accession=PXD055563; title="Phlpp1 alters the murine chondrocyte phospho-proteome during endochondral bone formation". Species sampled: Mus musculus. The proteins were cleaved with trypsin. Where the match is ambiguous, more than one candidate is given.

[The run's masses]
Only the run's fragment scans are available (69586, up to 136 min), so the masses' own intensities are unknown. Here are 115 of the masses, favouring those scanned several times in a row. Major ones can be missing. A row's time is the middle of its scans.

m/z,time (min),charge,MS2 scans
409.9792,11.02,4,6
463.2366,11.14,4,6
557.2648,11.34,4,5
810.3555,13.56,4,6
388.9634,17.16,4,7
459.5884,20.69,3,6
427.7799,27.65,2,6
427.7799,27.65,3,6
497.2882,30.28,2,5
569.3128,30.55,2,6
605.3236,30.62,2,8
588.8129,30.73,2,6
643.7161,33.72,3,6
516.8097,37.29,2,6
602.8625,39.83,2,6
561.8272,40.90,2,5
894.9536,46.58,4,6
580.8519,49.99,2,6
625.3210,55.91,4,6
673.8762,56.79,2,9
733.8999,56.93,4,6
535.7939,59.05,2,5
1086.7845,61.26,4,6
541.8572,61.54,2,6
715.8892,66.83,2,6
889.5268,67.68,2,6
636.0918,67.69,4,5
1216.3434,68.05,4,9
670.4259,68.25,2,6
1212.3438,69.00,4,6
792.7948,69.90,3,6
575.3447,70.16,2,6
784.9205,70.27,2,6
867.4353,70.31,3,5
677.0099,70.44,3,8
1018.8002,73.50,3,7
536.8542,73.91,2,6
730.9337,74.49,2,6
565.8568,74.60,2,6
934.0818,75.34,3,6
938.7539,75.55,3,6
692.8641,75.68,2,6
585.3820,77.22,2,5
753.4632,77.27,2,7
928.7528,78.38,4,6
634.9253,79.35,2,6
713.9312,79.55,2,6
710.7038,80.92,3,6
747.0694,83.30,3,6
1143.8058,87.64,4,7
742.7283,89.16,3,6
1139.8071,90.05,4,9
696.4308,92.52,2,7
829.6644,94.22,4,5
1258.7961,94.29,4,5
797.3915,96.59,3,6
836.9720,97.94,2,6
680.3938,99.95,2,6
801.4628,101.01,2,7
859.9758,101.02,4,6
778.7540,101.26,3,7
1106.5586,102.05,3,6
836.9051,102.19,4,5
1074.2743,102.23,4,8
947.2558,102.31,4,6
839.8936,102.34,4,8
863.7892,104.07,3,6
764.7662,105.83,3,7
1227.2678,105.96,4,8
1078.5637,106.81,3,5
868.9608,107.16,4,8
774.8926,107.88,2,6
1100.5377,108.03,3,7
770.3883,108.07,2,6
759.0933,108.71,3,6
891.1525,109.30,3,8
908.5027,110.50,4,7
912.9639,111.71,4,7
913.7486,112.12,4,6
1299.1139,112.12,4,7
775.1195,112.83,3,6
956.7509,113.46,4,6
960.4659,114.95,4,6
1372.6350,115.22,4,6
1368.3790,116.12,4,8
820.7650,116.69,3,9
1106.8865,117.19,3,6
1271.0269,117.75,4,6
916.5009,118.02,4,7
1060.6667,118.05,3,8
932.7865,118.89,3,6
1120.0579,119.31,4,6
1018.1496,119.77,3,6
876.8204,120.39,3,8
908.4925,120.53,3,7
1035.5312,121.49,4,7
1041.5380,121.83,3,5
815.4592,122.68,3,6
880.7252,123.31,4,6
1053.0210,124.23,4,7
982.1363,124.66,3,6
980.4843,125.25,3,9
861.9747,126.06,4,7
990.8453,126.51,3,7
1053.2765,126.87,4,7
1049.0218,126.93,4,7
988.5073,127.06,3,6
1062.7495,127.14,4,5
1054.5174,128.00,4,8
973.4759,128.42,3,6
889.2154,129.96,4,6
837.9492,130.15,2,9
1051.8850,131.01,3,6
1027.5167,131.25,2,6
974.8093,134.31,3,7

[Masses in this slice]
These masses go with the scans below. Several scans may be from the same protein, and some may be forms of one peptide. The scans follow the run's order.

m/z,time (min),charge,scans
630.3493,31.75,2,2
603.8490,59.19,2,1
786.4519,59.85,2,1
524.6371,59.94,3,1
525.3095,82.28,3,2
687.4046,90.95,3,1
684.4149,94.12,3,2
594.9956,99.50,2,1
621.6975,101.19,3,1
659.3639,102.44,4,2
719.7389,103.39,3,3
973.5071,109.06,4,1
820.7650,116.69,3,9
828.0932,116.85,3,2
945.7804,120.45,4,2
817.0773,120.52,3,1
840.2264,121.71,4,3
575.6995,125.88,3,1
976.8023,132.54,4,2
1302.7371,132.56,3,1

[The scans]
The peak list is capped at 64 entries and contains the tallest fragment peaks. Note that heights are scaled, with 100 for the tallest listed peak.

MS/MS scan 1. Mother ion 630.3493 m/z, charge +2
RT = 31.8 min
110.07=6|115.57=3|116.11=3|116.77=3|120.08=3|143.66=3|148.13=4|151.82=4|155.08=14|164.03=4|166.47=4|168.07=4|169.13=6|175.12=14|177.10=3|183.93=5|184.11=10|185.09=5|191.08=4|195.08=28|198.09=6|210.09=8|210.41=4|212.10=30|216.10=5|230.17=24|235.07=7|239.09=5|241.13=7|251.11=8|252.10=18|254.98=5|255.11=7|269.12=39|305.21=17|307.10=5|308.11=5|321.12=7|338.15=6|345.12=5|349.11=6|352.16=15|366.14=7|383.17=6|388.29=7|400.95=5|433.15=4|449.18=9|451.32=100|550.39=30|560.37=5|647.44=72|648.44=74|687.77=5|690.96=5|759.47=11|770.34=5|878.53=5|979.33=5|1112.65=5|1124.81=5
Proposed peptides:
1) NPGNTEPVK(tmtpro) (almost certain, 99%)
Protein: Pre-rRNA-processing protein TSR1 homolog (Tsr1, Q5SWD9)
Labelled peaks:
451.32  y1+ +K(tmtpro)
550.39  y2+ +V
647.44  y3+ +P
212.10  b2+ +NP
269.12  b3+ +G
383.17  b4+ +N
195.08  b2-NH3+
251.11  b3-H2O+
252.10  b3-NH3+
366.14  b4-NH3+
184.11  a2+
241.13  a3+
155.08  int PG
198.09  int NT-H2O
216.10  int NT
305.21  intact tag

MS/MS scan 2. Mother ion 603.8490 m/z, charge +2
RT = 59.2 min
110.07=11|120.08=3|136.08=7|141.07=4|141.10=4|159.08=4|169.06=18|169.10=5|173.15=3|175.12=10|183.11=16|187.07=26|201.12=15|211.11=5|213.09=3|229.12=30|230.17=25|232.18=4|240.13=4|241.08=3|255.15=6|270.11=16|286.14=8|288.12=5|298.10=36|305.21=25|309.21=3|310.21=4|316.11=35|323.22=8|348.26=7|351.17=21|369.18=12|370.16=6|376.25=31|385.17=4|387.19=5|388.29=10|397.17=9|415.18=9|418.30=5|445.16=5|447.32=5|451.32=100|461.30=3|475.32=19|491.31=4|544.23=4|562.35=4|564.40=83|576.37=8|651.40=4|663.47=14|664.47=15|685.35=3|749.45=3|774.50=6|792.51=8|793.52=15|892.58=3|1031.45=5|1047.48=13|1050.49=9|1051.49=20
Proposed peptides:
1) EGEVEVLK(tmtpro) (almost certain, 99%)
Protein: Caveolae-associated protein 1 (Cavin1, O54724)
Labelled peaks:
451.32  y1+ +K(tmtpro)
564.40  y2+ +L
663.47  y3+ +V
792.51  y4+ +E
187.07  b2+ +EG
316.11  b3+ +E
415.18  b4+ +V
544.23  b5+ +E
774.50  y4-H2O+
169.06  b2-H2O+
298.10  b3-H2O+
397.17  b4-H2O+
159.08  a2+
288.12  a3+
387.19  a4+
201.12  int EV-CO
211.11  int EV-H2O
229.12  int EV
286.14  int GEV
305.21  intact tag

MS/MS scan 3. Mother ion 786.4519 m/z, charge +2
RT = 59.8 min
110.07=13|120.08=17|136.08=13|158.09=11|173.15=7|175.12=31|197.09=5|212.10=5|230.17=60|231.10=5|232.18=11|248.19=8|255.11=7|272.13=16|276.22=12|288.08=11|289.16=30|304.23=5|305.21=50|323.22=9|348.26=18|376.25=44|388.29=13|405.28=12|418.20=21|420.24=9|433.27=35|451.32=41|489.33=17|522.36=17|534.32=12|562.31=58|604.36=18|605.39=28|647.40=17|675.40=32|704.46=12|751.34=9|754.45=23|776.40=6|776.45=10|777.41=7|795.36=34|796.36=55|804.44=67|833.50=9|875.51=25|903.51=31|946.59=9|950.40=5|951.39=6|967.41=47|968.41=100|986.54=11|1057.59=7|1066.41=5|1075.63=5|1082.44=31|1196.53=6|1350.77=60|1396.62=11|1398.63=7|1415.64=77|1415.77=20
Proposed peptides:
1) (tmtpro)-QEIEVM(ox)AK(tmtpro) (almost certain, 99%)
Protein: CAAX prenyl protease 1 homolog (Zmpste24, Q80W54)
Labelled peaks:
451.32  y1+ +K(tmtpro)
522.36  y2+ +A
433.27  b1+ +(tmtpro)-Q
562.31  b2+ +E
675.40  b3+ +I
804.44  b4+ +E
903.51  b5+ +V
605.39  y3-CH4SO+
704.46  y4-CH4SO+
833.50  y5-CH4SO+
946.59  y6-CH4SO+
1075.63  y7-CH4SO+
986.54  b6-CH4SO+
1057.59  b7-CH4SO+
405.28  a1+
534.32  a2+
647.40  a3+
776.45  a4+
875.51  a5+
754.45  precursor-CH4SO++
305.21  intact tag
Further peaks fit a co-eluting peptide: (tmtpro)-ALDGDFTEENR [z=2] - y1+ 175.12, y2+ 289.16, y3+ 418.20, b2+ 489.33, b3+ 604.36, b5+ 776.40, y6+ 795.36, y8+ 967.41, y9+ 1082.44

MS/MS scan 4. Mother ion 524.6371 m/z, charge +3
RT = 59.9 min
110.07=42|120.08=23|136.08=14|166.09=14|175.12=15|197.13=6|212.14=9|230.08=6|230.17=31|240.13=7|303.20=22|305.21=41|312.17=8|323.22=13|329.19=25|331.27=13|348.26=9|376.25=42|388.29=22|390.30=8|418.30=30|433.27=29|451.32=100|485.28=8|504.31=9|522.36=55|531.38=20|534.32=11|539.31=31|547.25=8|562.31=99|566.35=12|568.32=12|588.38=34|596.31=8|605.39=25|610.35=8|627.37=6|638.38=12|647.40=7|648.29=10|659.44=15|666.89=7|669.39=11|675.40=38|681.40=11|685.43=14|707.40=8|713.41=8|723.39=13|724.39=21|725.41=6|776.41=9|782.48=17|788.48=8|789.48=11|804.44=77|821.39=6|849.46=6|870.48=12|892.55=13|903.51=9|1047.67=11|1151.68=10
The same neutral mass as scan 3, at another charge and at about the same time. The peaks in common include that scan's b1+, b2+, b3+, b4+, b5+, y1+ and y2+.
Proposed peptides:
1) (tmtpro)-QEIEVM(ox)AK(tmtpro) (almost certain, 99%)
Protein: CAAX prenyl protease 1 homolog (Zmpste24, Q80W54)
Labelled peaks:
451.32  y1+ +K(tmtpro)
522.36  y2+ +A
669.39  y3+ +M(ox)
433.27  b1+ +(tmtpro)-Q
562.31  b2+ +E
675.40  b3+ +I
804.44  b4+ +E
903.51  b5+ +V
605.39  y3-CH4SO+
534.32  a2+
647.40  a3+
305.21  intact tag

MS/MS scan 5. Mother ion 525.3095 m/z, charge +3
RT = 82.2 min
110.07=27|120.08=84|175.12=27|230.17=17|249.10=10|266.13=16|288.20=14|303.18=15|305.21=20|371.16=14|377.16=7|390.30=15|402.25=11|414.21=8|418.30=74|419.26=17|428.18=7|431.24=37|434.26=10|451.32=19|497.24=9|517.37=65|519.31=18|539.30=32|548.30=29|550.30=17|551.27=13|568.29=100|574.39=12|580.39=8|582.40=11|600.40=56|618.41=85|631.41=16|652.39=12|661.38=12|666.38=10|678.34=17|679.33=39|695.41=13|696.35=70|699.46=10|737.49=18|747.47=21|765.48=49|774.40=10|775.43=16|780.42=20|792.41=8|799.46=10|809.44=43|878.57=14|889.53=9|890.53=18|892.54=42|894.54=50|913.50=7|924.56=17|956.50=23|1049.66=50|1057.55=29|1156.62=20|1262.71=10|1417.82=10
Proposed peptides:
1) (tmtpro)-LVTFLQHQQR (almost certain, 99%)
Protein: 1-phosphatidylinositol 4,5-bisphosphate phosphodiesterase delta-1 (Plcd1, Q8R3B1)
Labelled peaks:
175.12  y1+ +R
303.18  y2+ +Q
431.24  y3+ +Q
568.29  y4+ +H
696.35  y5+ +Q
809.44  y6+ +L
956.50  y7+ +F
1057.55  y8+ +T
1156.62  y9+ +V
418.30  b1+ +(tmtpro)-L
517.37  b2+ +V
618.41  b3+ +T
765.48  b4+ +F
878.57  b5+ +L
414.21  y3-NH3+
551.27  y4-NH3+
679.33  y5-NH3+
792.41  y6-NH3+
600.40  b3-H2O+
747.47  b4-H2O+
390.30  a1+
737.49  a4+
519.31  precursor-H2O+++
266.13  int QH
110.07  Imm-H
120.08  Imm-F
305.21  intact tag

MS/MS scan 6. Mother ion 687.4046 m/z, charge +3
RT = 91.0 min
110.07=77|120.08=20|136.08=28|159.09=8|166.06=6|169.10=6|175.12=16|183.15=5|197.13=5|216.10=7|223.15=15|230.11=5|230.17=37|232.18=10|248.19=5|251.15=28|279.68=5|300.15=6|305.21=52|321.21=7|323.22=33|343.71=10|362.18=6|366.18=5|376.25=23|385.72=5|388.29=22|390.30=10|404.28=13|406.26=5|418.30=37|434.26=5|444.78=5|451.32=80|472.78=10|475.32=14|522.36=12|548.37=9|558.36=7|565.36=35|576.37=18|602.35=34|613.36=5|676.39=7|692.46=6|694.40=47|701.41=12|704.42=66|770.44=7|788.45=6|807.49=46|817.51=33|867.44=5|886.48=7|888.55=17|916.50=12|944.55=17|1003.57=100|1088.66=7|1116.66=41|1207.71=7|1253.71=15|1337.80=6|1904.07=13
Proposed peptides:
1) (tmtpro)-LGTQLADLHLENK(tmtpro) (almost certain, 99%)
Protein: Ketosamine-3-kinase (Fn3krp, Q8K274)
Labelled peaks:
451.32  y1+ +K(tmtpro)
565.36  y2+ +N
694.40  y3+ +E
807.49  y4+ +L
944.55  y5+ +H
472.78  y5++
418.30  b1+ +(tmtpro)-L
475.32  b2+ +G
576.37  b3+ +T
704.42  b4+ +Q
817.51  b5+ +L
888.55  b6+ +A
1003.57  b7+ +D
1116.66  b8+ +L
1253.71  b9+ +H
676.39  y3-H2O+
558.36  b3-H2O+
390.30  a1+
548.37  a3+
1088.66  a8+
223.15  int LH-CO
230.11  int TQ
251.15  int LH
300.15  int LAD
366.18  int DLH
110.07  Imm-H
305.21  intact tag

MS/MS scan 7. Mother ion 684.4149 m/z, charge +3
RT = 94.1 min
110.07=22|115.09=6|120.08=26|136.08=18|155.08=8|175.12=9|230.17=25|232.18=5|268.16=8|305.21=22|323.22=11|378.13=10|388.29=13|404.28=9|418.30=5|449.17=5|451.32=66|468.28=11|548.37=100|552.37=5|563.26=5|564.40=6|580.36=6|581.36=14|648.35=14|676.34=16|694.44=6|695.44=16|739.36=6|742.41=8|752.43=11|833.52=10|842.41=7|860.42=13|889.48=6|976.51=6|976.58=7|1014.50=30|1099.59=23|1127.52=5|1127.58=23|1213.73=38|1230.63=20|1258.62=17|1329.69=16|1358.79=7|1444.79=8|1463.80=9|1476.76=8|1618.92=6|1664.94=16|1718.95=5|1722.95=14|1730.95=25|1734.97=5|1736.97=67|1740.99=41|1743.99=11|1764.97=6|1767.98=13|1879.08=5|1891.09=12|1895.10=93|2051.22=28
Proposed peptides:
1) (tmtpro)-YLIRPQPWLEK(tmtpro) (highly likely, 90%)
Protein: Alpha-(1,6)-fucosyltransferase (Fut8, Q9WTS2)
Labelled peaks:
451.32  y1+ +K(tmtpro)
580.36  y2+ +E
976.58  y5+ +PWL
468.28  b1+ +(tmtpro)-Y
581.36  b2+ +L
694.44  b3+ +I
1358.79  b8+
833.52  b4-NH3+
2051.22  precursor+
136.08  Imm-Y
305.21  intact tag

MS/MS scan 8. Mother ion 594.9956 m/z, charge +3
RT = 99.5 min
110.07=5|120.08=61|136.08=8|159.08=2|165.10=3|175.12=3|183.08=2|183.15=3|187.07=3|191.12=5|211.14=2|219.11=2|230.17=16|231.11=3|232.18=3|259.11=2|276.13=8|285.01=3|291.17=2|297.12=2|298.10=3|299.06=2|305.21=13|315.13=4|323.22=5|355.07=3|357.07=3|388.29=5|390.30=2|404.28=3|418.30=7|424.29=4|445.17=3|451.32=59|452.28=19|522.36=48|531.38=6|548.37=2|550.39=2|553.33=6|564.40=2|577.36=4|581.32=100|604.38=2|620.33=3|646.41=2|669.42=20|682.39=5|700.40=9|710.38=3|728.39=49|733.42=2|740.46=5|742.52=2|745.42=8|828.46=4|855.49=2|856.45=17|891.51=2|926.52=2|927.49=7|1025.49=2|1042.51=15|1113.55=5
Proposed peptides:
1) (tmtpro)-FEFQADAFAK(tmtpro) with an M+1 precursor (almost certain, 99%)
Protein: CAAX prenyl protease 1 homolog (Zmpste24, Q80W54)
Labelled peaks:
451.32  y1+ +K(tmtpro)
522.36  y2+ +A
669.42  y3+ +F
740.46  y4+ +A
855.49  y5+ +D
926.52  y6+ +A
452.28  b1+ +(tmtpro)-F
581.32  b2+ +E
728.39  b3+ +F
856.45  b4+ +Q
927.49  b5+ +A
1042.51  b6+ +D
1113.55  b7+ +A
710.38  b3-H2O+
1025.49  b6-NH3+
424.29  a1+
553.33  a2+
700.40  a3+
828.46  a4+
159.08  int AD-CO
187.07  int AD
191.12  int AF-CO
219.11  int AF
276.13  int FQ
315.13  int QAD
120.08  Imm-F
305.21  intact tag

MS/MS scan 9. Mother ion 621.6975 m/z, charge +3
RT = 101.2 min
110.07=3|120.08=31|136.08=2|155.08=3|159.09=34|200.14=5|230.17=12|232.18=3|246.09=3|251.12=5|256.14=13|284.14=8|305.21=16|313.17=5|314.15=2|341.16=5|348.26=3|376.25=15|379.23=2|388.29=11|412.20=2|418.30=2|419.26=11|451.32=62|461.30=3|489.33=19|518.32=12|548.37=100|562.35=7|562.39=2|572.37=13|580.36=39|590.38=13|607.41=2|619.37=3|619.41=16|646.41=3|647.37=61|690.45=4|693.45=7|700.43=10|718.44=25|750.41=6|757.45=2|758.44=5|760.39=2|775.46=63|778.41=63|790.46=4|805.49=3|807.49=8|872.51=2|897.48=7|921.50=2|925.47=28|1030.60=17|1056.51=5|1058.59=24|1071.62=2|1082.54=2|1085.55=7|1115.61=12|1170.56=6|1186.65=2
Proposed peptides:
1) (tmtpro)-ALTQGPWWAPK(tmtpro) (almost certain, 99%)
Protein: 1-phosphatidylinositol 4,5-bisphosphate phosphodiesterase delta-1 (Plcd1, Q8R3B1)
Labelled peaks:
451.32  y1+ +K(tmtpro)
548.37  y2+ +P
619.41  y3+ +A
805.49  y4+ +W
376.25  b1+ +(tmtpro)-A
489.33  b2+ +L
590.38  b3+ +T
718.44  b4+ +Q
775.46  b5+ +G
872.51  b6+ +P
1058.59  b7+ +W
572.37  b3-H2O+
700.43  b4-H2O+
757.45  b5-H2O+
758.44  b5-NH3+
348.26  a1+
562.39  a3+
690.45  a4+
1030.60  a7+
155.08  int GP
256.14  int PW-CO
284.14  int PW
341.16  int GPW
159.09  Imm-W
305.21  intact tag
Further peaks fit a co-eluting peptide: (tmtpro)-NVEMFMNIEK(tmtpro) [z=3] - b2+ 518.32, y2+ 580.36, b3+ 647.37, y3+ 693.45, b4+ 778.41, y4+ 807.49, b5+ 925.47, b6+ 1056.51, b7+ 1170.56

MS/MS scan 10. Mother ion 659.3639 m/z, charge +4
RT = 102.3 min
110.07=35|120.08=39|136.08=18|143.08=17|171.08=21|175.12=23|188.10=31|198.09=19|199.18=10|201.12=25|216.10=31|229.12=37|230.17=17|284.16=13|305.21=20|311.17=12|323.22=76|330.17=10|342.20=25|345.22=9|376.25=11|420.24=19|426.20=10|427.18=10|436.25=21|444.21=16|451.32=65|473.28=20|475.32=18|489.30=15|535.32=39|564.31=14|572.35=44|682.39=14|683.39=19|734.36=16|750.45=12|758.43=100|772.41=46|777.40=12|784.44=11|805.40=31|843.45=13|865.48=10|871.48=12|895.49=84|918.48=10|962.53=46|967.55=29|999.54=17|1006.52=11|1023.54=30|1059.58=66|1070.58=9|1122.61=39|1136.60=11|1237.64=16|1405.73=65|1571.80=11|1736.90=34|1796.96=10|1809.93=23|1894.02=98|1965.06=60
Proposed peptides:
1) (tmtpro)-NTLDLIAPSPADVQHWVQGLR (almost certain, 99%)
Protein: 1-phosphatidylinositol 4,5-bisphosphate phosphodiesterase delta-1 (Plcd1, Q8R3B1)
Labelled peaks:
175.12  y1+ +R
345.22  y3+ +GL
473.28  y4+ +Q
572.35  y5+ +V
758.43  y6+ +W
895.49  y7+ +H
1023.54  y8+ +Q
1122.61  y9+ +V
1237.64  y10+ +D
1405.73  y12+ +PA
1006.52  y8-NH3+
1571.80  y14-H2O+
1136.60  b18-H2O++
330.17  int TLD
342.20  int LDL
110.07  Imm-H
305.21  intact tag

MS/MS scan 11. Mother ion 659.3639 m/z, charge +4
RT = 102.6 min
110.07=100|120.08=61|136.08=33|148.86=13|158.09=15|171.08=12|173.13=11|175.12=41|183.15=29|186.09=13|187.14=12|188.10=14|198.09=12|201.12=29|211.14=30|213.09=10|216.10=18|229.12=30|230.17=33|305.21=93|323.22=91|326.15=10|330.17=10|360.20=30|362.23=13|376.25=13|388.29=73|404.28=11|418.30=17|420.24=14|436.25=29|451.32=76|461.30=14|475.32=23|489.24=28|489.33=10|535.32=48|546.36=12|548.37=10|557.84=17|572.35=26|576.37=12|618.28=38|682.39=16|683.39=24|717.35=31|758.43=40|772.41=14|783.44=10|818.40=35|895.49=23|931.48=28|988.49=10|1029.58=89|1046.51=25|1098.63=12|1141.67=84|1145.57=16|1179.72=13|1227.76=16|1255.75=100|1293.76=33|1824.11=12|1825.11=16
The same precursor as scan 10 and at about the same time. The peaks in common include scan 10's y1+, y5+, y6+ and y7+.
Proposed peptides:
1) (tmtpro)-NTLDLIAPSPADVQHWVQGLR (about even, 60%)
2) (tmtpro)-PGSSRPGSQHQLLHTFTRPAR (less likely, 5%)
Different peptides fit this precursor.
Protein: 1-phosphatidylinositol 4,5-bisphosphate phosphodiesterase delta-1 (Plcd1, Q8R3B1), if the peptide is right
Labelled peaks, assuming the first:
175.12  y1+ +R
572.35  y5+
758.43  y6+ +W
895.49  y7+ +H
158.09  y1-NH3+
110.07  Imm-H
305.21  intact tag

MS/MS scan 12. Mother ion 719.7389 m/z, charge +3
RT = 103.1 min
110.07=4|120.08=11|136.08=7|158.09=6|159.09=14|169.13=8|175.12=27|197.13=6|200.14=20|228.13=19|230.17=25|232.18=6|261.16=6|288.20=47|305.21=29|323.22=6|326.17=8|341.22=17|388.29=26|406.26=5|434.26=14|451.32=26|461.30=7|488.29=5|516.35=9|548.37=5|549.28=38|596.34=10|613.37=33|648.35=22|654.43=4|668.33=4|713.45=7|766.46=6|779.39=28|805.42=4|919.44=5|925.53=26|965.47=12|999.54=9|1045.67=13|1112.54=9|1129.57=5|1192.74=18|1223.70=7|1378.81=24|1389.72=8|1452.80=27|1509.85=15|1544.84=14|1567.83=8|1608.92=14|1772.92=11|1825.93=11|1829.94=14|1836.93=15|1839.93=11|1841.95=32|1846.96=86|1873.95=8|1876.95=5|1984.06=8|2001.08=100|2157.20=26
Proposed peptides:
1) (tmtpro)-EDVMWFK(tmtpro)PVELR (almost certain, 99%)
Protein: Pre-rRNA-processing protein TSR1 homolog (Tsr1, Q5SWD9)
Labelled peaks:
175.12  y1+ +R
288.20  y2+ +L
613.37  y5+ +PVE
1045.67  y6+ +K(tmtpro)
1192.74  y7+ +F
1378.81  y8+ +W
1509.85  y9+ +M
1608.92  y10+ +V
434.26  b1+ +(tmtpro)-E
549.28  b2+ +D
648.35  b3+ +V
779.39  b4+ +M
965.47  b5+ +W
1112.54  b6+ +F
1544.84  b7+ +K(tmtpro)
158.09  y1-NH3+
596.34  y5-NH3+
406.26  a1+
2157.20  precursor+
326.17  int PVE
766.46  int WFK(tmtpro)
120.08  Imm-F
159.09  Imm-W
305.21  intact tag

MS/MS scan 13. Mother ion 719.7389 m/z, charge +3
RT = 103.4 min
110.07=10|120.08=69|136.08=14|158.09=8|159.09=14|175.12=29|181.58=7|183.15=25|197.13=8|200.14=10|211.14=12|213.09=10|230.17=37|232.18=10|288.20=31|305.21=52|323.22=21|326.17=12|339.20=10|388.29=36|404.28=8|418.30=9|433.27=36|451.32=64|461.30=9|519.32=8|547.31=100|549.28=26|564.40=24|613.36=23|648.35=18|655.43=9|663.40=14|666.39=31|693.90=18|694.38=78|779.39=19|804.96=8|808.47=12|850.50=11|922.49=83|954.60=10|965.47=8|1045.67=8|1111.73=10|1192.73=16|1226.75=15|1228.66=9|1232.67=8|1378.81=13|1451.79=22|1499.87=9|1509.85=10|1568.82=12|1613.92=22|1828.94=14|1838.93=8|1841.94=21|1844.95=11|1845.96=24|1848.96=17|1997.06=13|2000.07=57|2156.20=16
The same precursor as scan 12 and at about the same time. The peaks in common include that scan's b5+, y1+, y2+, y5+, y6+, y7+, y8+ and y9+.
Proposed peptides:
1) (tmtpro)-EDVMWFK(tmtpro)PVELR (almost certain, 99%)
Protein: Pre-rRNA-processing protein TSR1 homolog (Tsr1, Q5SWD9)
Labelled peaks:
175.12  y1+ +R
288.20  y2+ +L
613.36  y5+ +PVE
1045.67  y6+ +K(tmtpro)
1192.73  y7+ +F
1378.81  y8+ +W
1509.85  y9+ +M
804.96  y10++ +V
549.28  b2+ +(tmtpro)-ED
648.35  b3+ +V
779.39  b4+ +M
965.47  b5+ +W
158.09  y1-NH3+
326.17  int PVE
120.08  Imm-F
159.09  Imm-W
305.21  intact tag
Further peaks fit a co-eluting peptide: (tmtpro)-QNFIDPLQNLC(cam)DK(tmtpro)DLK(tmtpro) [z=4] - y1+ 451.32, b2+ 547.31, y2+ 564.40, b3+ 694.38, b5+ 922.49, y4+ 1111.73, y5+ 1226.75, y7+ 1499.87, y8+ 1613.92

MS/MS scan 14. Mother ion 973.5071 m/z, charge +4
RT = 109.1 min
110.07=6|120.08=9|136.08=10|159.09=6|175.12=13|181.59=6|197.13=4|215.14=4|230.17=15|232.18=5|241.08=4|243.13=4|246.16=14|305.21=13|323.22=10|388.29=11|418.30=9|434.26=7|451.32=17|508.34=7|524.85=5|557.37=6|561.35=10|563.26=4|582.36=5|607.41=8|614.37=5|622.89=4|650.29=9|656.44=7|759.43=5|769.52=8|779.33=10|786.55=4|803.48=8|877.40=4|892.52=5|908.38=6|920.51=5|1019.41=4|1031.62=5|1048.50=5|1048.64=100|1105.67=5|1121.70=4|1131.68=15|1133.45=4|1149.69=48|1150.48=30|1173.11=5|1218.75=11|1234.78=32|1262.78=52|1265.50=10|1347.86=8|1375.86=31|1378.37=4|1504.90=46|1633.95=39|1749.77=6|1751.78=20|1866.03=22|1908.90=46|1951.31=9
Proposed peptides:
1) (tmtpro)-RIVLFDTLLEEYSVPNK(tmtpro)DNQEESGMEAR (almost certain, 99%)
Protein: CAAX prenyl protease 1 homolog (Zmpste24, Q80W54)
Labelled peaks:
175.12  y1+ +R
246.16  y2+ +A
563.26  y5+ +GME
650.29  y6+ +S
779.33  y7+ +E
908.38  y8+ +E
1150.48  y10+ +NQ
1265.50  y11+ +D
1908.90  y14+ +PNK(tmtpro)
786.55  b4+
1048.64  b6+ +FD
1149.69  b7+ +T
1262.78  b8+ +L
1375.86  b9+ +L
1504.90  b10+ +E
1633.95  b11+ +E
1019.41  y9-NH3+
1133.45  y10-NH3+
557.37  b2-NH3+
656.44  b3-NH3+
769.52  b4-NH3+
1031.62  b6-NH3+
1131.68  b7-H2O+
622.89  b8-H2O++
1866.03  b13-H2O+
1121.70  a7+
1234.78  a8+
1347.86  a9+
197.13  int VP
215.14  int TL
243.13  int LE
759.43  int PNK(tmtpro)D
120.08  Imm-F
136.08  Imm-Y
305.21  intact tag

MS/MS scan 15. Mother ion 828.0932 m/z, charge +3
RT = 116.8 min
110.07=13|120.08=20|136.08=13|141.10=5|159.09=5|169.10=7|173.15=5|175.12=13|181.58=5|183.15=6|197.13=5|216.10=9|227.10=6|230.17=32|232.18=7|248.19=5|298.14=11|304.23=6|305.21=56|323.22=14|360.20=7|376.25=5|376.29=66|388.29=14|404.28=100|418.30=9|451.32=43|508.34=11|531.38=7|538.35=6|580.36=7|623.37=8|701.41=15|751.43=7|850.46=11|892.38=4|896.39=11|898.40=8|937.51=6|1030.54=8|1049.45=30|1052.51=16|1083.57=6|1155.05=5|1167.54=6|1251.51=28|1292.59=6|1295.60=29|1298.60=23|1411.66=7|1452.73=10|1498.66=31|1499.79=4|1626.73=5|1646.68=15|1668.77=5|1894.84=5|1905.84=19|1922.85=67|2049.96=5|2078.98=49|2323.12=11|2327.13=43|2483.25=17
Proposed peptides:
1) (tmtpro)-VPAELEQIMDSDTFEK(tmtpro) + a sodium ion in place of a proton (+21.982 Da) (site open) (highly likely, 90%)
Protein: CAAX prenyl protease 1 homolog (Zmpste24, Q80W54)
Labelled peaks:
451.32  y1+ +K(tmtpro)
580.36  y2+ +E
1030.54  y6+
1167.54  y7+ +D(na)
1411.66  y9+ +IM
1668.77  y11+ +EQ
2078.98  y15+
404.28  b1+ +(tmtpro)-V
701.41  b4+ +PAE
1452.73  b10+
376.29  a1+
298.14  int PAE
120.08  Imm-F
305.21  intact tag

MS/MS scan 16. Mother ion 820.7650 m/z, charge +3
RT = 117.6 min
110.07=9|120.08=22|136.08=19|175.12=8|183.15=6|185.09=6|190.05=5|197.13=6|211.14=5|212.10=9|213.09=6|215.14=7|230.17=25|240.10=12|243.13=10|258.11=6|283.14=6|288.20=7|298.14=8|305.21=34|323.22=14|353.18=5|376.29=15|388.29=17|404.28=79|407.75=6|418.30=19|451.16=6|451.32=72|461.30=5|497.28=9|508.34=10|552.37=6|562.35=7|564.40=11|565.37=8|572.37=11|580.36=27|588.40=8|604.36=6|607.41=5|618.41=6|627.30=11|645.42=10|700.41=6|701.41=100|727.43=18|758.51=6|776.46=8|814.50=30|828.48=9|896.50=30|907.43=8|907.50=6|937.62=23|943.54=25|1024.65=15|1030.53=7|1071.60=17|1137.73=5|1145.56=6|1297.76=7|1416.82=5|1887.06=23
Relative to scan 15, this peptide measures about 21.98 Da lighter. Shared peaks include scan 15's b1+, b4+, y1+, y2+ and y6+. Moved by the same mass: scan 15's y7+ to 1145.56.
Proposed peptides:
1) (tmtpro)-VPAELEQIMDSDTFEK(tmtpro) (almost certain, 99%)
Protein: CAAX prenyl protease 1 homolog (Zmpste24, Q80W54)
Labelled peaks:
451.32  y1+ +K(tmtpro)
580.36  y2+ +E
727.43  y3+ +F
828.48  y4+ +T
1030.53  y6+ +SD
1145.56  y7+ +D
404.28  b1+ +(tmtpro)-V
572.37  b3+ +PA
701.41  b4+ +E
814.50  b5+ +L
943.54  b6+ +E
1071.60  b7+ +Q
562.35  y2-H2O+
376.29  a1+
215.14  int EL-CO
240.10  int EQ-H2O
243.13  int EL
258.11  int EQ
298.14  int PAE
120.08  Imm-F
305.21  intact tag

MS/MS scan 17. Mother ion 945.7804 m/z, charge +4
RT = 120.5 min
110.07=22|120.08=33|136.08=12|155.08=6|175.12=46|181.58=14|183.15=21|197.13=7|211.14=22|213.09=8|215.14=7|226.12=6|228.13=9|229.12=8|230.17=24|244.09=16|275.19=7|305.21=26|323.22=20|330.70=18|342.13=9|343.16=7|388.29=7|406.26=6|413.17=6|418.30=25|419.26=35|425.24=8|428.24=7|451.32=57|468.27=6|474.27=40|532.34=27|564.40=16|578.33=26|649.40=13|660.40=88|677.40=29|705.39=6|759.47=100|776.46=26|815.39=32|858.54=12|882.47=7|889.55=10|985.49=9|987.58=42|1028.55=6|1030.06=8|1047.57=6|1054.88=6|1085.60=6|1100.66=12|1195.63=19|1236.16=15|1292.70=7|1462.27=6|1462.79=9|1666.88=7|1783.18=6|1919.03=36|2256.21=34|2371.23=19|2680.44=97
Proposed peptides:
1) (tmtpro)-NIQVVELPIVDSLHPRPPYLPLAVPEDLADR (almost certain, 99%)
Protein: Alpha-(1,6)-fucosyltransferase (Fut8, Q9WTS2)
Labelled peaks:
175.12  y1+ +R
474.27  y4+ +LAD
815.39  y7+ +PED
985.49  y9+ +AV
1195.63  y11+ +PL
1919.03  y17+
1028.55  y18++ +H
2256.21  y20+ +SL
2371.23  y21+ +D
2680.44  y24+ +PIV
419.26  b1+ +(tmtpro)-N
532.34  b2+ +I
660.40  b3+ +Q
759.47  b4+ +V
858.54  b5+ +V
987.58  b6+ +E
1100.66  b7+ +L
183.15  int LP-CO
197.13  int VP
211.14  int LP
228.13  int QV
229.12  int VE
342.13  int PED
425.24  int PIVD
110.07  Imm-H
136.08  Imm-Y
305.21  intact tag

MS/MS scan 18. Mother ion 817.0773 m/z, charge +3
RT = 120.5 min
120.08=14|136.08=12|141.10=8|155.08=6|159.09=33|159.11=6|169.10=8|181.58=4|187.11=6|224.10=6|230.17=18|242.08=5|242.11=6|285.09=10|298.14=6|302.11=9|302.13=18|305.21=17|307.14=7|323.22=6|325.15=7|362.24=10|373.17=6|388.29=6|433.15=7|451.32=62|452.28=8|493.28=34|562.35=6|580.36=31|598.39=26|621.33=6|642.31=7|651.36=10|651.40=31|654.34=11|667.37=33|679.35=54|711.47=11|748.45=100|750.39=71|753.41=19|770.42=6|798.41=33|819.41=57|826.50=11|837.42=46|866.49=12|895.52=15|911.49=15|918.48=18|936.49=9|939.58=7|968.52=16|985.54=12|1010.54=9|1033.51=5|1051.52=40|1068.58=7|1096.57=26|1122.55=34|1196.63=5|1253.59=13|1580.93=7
Proposed peptides:
1) (tmtpro)-GMWASVDAMWDFPAEK(tmtpro) (almost certain, 99%)
Protein: CAAX prenyl protease 1 homolog (Zmpste24, Q80W54)
Labelled peaks:
451.32  y1+ +K(tmtpro)
580.36  y2+ +E
651.40  y3+ +A
748.45  y4+ +P
895.52  y5+ +F
1010.54  y6+ +D
1196.63  y7+ +W
362.24  b1+ +(tmtpro)-G
493.28  b2+ +M
679.35  b3+ +W
750.39  b4+ +A
837.42  b5+ +S
936.49  b6+ +V
1051.52  b7+ +D
1122.55  b8+ +A
1253.59  b9+ +M
562.35  y2-H2O+
819.41  b5-H2O+
918.48  b6-H2O+
1033.51  b7-H2O+
651.36  a3+
141.10  int PA-CO
159.11  int SV-CO
169.10  int PA
187.11  int SV
298.14  int PAE
302.11  int WD
302.13  int SVD
373.17  int ASVD
433.15  int MWD
120.08  Imm-F
159.09  Imm-W
305.21  intact tag
Further peaks fit a co-eluting peptide: (tmtpro)-FTNMLGQPGSTALDLFK(tmtpro) [z=3] - y2+ 598.39, b3+ 667.37, y3+ 711.47, b4+ 798.41, y4+ 826.50, b5+ 911.49, y5+ 939.58, b6+ 968.52, b7+ 1096.57

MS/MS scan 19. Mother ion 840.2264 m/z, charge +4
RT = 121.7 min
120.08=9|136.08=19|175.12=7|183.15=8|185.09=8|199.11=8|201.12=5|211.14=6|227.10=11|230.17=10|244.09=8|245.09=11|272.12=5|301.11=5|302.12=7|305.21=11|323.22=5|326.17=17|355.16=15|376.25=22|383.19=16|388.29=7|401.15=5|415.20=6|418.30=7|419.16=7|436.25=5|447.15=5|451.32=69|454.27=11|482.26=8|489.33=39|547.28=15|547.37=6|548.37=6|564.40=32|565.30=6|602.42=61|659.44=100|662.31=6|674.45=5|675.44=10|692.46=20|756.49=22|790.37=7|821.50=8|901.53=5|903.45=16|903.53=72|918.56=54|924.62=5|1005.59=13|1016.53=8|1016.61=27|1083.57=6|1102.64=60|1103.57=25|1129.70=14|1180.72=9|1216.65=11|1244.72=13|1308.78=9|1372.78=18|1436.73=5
Proposed peptides:
1) (tmtpro)-AILGPM(ox)LLDQPLDGVTTSLPSPEQLK(tmtpro) (almost certain, 99%)
Protein: 1-phosphatidylinositol 4,5-bisphosphate phosphodiesterase delta-1 (Plcd1, Q8R3B1)
Labelled peaks:
451.32  y1+ +K(tmtpro)
564.40  y2+ +L
692.46  y3+ +Q
821.50  y4+ +E
918.56  y5+ +P
1005.59  y6+ +S
1102.64  y7+ +P
376.25  b1+ +(tmtpro)-A
489.33  b2+ +I
602.42  b3+ +L
659.44  b4+ +G
756.49  b5+ +P
903.53  b6+ +M(ox)
1016.61  b7+ +L
1129.70  b8+ +L
1244.72  b9+ +D
1372.78  b10+ +Q
674.45  y3-H2O+
675.44  y3-NH3+
901.53  y5-NH3+
1180.72  b9-CH4SO+
1308.78  b10-CH4SO+
183.15  int PL-CO
185.09  int PS
199.11  int PE-CO
201.12  int VT
211.14  int PL
227.10  int PE
244.09  int DQ
245.09  int PM(ox)
272.12  int DGV
302.12  int GPM(ox)
326.17  int PLD
355.16  int PEQ
383.19  int PLDG
415.20  int LGPM(ox)
482.26  int PLDGV
305.21  intact tag

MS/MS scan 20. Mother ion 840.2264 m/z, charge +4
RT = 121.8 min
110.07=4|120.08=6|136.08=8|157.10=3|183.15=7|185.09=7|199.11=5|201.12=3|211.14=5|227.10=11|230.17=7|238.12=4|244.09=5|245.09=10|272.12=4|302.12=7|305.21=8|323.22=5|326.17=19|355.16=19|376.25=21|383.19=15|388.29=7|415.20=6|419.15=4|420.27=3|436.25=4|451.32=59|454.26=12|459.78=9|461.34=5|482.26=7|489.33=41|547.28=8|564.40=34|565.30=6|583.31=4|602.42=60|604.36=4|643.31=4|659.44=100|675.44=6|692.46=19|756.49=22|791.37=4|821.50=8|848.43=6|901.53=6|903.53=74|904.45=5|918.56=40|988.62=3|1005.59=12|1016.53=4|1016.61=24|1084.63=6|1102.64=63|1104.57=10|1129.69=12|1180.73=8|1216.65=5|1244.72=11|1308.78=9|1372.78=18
Same precursor as scan 19 and at about the same time. Recurring here: scan 19's b10+, y1+, y2+, y3+, y4+, y5+, y6+ and y7+.
Proposed peptides:
1) (tmtpro)-AILGPM(ox)LLDQPLDGVTTSLPSPEQLK(tmtpro) (almost certain, 99%)
Protein: 1-phosphatidylinositol 4,5-bisphosphate phosphodiesterase delta-1 (Plcd1, Q8R3B1)
Labelled peaks:
451.32  y1+ +K(tmtpro)
564.40  y2+ +L
692.46  y3+ +Q
821.50  y4+ +E
918.56  y5+ +P
459.78  y5++
1005.59  y6+ +S
1102.64  y7+ +P
376.25  b1+ +(tmtpro)-A
489.33  b2+ +I
602.42  b3+ +L
659.44  b4+ +G
756.49  b5+ +P
903.53  b6+ +M(ox)
1016.61  b7+ +L
1129.69  b8+ +L
1244.72  b9+ +D
1372.78  b10+ +Q
675.44  y3-NH3+
901.53  y5-NH3+
1084.63  y7-H2O+
1180.73  b9-CH4SO+
1308.78  b10-CH4SO+
461.34  a2+
988.62  a7+
157.10  int GV
183.15  int PL-CO
185.09  int PS
199.11  int PE-CO
201.12  int VT
211.14  int PL
227.10  int PE
244.09  int DQ
245.09  int PM(ox)
272.12  int DGV
302.12  int GPM(ox)
326.17  int PLD
355.16  int PEQ
383.19  int PLDG
415.20  int LGPM(ox)
482.26  int PLDGV
583.31  int PLDGVT
305.21  intact tag

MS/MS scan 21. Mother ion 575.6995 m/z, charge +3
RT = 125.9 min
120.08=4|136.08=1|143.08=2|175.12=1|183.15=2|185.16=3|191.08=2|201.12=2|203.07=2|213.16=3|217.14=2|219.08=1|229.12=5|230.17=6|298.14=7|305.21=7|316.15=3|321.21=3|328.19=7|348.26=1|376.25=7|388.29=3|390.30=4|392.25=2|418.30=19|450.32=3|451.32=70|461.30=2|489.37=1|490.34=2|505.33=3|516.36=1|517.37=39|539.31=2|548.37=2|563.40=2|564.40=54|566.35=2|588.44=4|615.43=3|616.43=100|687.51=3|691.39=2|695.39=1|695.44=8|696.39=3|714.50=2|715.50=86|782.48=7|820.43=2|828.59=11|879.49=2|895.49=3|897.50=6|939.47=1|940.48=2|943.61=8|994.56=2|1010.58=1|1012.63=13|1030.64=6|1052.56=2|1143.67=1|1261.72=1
Proposed peptides:
1) (tmtpro)-IVVVLDSMIK(tmtpro) (almost certain, 99%)
Protein: WD repeat domain phosphoinositide-interacting protein 3 (Wdr45b, Q9CR39)
Labelled peaks:
451.32  y1+ +K(tmtpro)
564.40  y2+ +I
695.44  y3+ +M
782.48  y4+ +S
897.50  y5+ +D
1010.58  y6+ +L
418.30  b1+ +(tmtpro)-I
517.37  b2+ +V
616.43  b3+ +V
715.50  b4+ +V
828.59  b5+ +L
943.61  b6+ +D
1030.64  b7+ +S
879.49  y5-H2O+
1012.63  b7-H2O+
1143.67  b8-H2O+
390.30  a1+
489.37  a2+
588.44  a3+
687.51  a4+
185.16  int VL-CO
191.08  int SM-CO
201.12  int LD-CO
203.07  int DS
213.16  int VL
219.08  int SM
229.12  int LD
298.14  int LDS-H2O
316.15  int LDS
328.19  int VLD
305.21  intact tag

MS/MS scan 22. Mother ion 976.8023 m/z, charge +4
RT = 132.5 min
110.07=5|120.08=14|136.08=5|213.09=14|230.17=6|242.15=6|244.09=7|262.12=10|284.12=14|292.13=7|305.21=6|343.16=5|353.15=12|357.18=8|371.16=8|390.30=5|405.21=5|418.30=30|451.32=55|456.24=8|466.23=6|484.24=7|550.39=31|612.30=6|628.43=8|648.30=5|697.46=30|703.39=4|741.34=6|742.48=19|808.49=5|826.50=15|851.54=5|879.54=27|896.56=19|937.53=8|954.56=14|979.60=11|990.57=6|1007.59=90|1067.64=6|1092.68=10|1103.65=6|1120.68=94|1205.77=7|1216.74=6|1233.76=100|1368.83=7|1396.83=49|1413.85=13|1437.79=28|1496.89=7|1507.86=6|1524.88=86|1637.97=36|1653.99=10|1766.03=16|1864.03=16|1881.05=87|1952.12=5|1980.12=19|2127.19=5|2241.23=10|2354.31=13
Proposed peptides:
1) (tmtpro)-LPINHQIIYQLQDVFNLLPDASLQEFVK(tmtpro) (almost certain, 99%)
Protein: 26S proteasome non-ATPase regulatory subunit 7 (Psmd7, P26516)
Labelled peaks:
451.32  y1+ +K(tmtpro)
550.39  y2+ +V
697.46  y3+ +F
826.50  y4+ +E
954.56  y5+ +Q
1067.64  y6+ +L
1437.79  y10+
418.30  b1+ +(tmtpro)-L
628.43  b3+ +PI
742.48  b4+ +N
879.54  b5+ +H
1007.59  b6+ +Q
1120.68  b7+ +I
1233.76  b8+ +I
1396.83  b9+ +Y
1524.88  b10+ +Q
1637.97  b11+ +L
1766.03  b12+ +Q
1881.05  b13+ +D
1980.12  b14+ +V
990.57  b14++
2127.19  b15+ +F
2241.23  b16+ +N
2354.31  b17+ +L
808.49  y4-H2O+
937.53  y5-NH3+
1103.65  b7-NH3+
1216.74  b8-NH3+
1507.86  b10-NH3+
1864.03  b13-NH3+
390.30  a1+
851.54  a5+
979.60  a6+
1092.68  a7+
1205.77  a8+
1368.83  a9+
1496.89  a10+
1952.12  a14+
213.09  int PD
242.15  int QI
244.09  int QD
262.12  int FN
284.12  int PDA
292.13  int YQ
343.16  int QDV
357.18  int LQD
371.16  int PDAS
405.21  int IYQ
456.24  int LQDV
484.24  int PDASL
612.30  int PDASLQ
703.39  int PINHQI
110.07  Imm-H
120.08  Imm-F
136.08  Imm-Y
305.21  intact tag

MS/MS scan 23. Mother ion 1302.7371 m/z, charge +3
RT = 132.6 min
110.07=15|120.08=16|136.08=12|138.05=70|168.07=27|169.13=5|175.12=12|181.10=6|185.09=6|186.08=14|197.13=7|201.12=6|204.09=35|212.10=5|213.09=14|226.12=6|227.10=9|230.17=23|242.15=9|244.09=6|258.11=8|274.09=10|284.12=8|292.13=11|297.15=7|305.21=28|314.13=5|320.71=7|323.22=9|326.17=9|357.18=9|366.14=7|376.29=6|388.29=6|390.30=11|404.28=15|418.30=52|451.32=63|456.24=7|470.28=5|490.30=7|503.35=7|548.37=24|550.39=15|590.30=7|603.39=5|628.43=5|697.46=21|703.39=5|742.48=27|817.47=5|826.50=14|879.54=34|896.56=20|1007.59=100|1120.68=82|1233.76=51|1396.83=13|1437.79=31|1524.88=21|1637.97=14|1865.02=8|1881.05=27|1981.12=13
Proposed peptides:
1) (tmtpro)-LPINHQIIYQLQDVFNLLPDASLQEFVK(tmtpro) with an M+2 precursor (almost certain, 98%)
Protein: 26S proteasome non-ATPase regulatory subunit 7 (Psmd7, P26516)
Labelled peaks:
451.32  y1+ +K(tmtpro)
550.39  y2+ +V
697.46  y3+ +F
826.50  y4+ +E
1437.79  y10+
418.30  b1+ +(tmtpro)-L
628.43  b3+ +PI
742.48  b4+ +N
879.54  b5+ +H
1007.59  b6+ +Q
1120.68  b7+ +I
1233.76  b8+ +I
1396.83  b9+ +Y
1524.88  b10+ +Q
1637.97  b11+ +L
1881.05  b13+ +QD
390.30  a1+
185.09  int PD-CO
201.12  int SL
213.09  int PD
242.15  int QI
244.09  int QD
258.11  int QE
284.12  int PDA
292.13  int YQ
326.17  int LPD
357.18  int LQD
456.24  int LQDV
590.30  int PINHQ
703.39  int PINHQI
110.07  Imm-H
120.08  Imm-F
136.08  Imm-Y
305.21  intact tag

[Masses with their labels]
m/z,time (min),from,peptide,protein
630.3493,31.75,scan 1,NPGNTEPVK(tmtpro),Tsr1
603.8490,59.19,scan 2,EGEVEVLK(tmtpro),Cavin1
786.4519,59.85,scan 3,(tmtpro)-QEIEVM(ox)AK(tmtpro),Zmpste24
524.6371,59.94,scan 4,(tmtpro)-QEIEVM(ox)AK(tmtpro),Zmpste24
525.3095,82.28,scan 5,(tmtpro)-LVTFLQHQQR,Plcd1
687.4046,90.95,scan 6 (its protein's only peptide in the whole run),(tmtpro)-LGTQLADLHLENK(tmtpro),Fn3krp (rests on one peptide)
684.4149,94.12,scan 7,(tmtpro)-YLIRPQPWLEK(tmtpro),Fut8
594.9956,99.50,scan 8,(tmtpro)-FEFQADAFAK(tmtpro) with an M+1 precursor,Zmpste24
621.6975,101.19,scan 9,(tmtpro)-ALTQGPWWAPK(tmtpro),Plcd1
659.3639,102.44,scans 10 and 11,(tmtpro)-NTLDLIAPSPADVQHWVQGLR,Plcd1
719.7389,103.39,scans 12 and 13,(tmtpro)-EDVMWFK(tmtpro)PVELR,Tsr1
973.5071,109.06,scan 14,(tmtpro)-RIVLFDTLLEEYSVPNK(tmtpro)DNQEESGMEAR,Zmpste24
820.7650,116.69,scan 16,(tmtpro)-VPAELEQIMDSDTFEK(tmtpro),Zmpste24
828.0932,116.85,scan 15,"(tmtpro)-VPAELEQIMDSDTFEK(tmtpro), carrying a sodium ion in place of a proton (+21.982 Da) at an undetermined site",Zmpste24
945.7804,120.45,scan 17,(tmtpro)-NIQVVELPIVDSLHPRPPYLPLAVPEDLADR,Fut8
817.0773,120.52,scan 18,(tmtpro)-GMWASVDAMWDFPAEK(tmtpro),Zmpste24
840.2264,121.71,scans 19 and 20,(tmtpro)-AILGPM(ox)LLDQPLDGVTTSLPSPEQLK(tmtpro),Plcd1
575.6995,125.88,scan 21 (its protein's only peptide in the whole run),(tmtpro)-IVVVLDSMIK(tmtpro),Wdr45b (rests on one peptide)
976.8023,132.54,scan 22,(tmtpro)-LPINHQIIYQLQDVFNLLPDASLQEFVK(tmtpro),Psmd7
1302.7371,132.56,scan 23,(tmtpro)-LPINHQIIYQLQDVFNLLPDASLQEFVK(tmtpro) with an M+2 precursor,Psmd7

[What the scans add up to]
- Scans 1, 12 and 13: 2 peptides of Pre-rRNA-processing protein TSR1 homolog (Tsr1, Q5SWD9). These scans cover residues 600-608 and 720-731 of its 803 residues.
- Scans 3, 4, 8, 14, 15, 16 and 18: 5 peptides of CAAX prenyl protease 1 homolog (Zmpste24, Q80W54). These scans cover residues 2-17, 51-66, 236-243, 276-303 and 414-423 of its 475 residues.
- Scans 5, 9, 10, 19 and 20: 4 peptides of 1-phosphatidylinositol 4,5-bisphosphate phosphodiesterase delta-1 (Plcd1, Q8R3B1). These scans cover residues 106-126, 233-242, 407-432 and 619-629 of its 756 residues. Scan 11 may belong here too.
- Scans 7 and 17: 2 peptides of Alpha-(1,6)-fucosyltransferase (Fut8, Q9WTS2). These scans cover residues 285-315 and 334-344 of its 575 residues.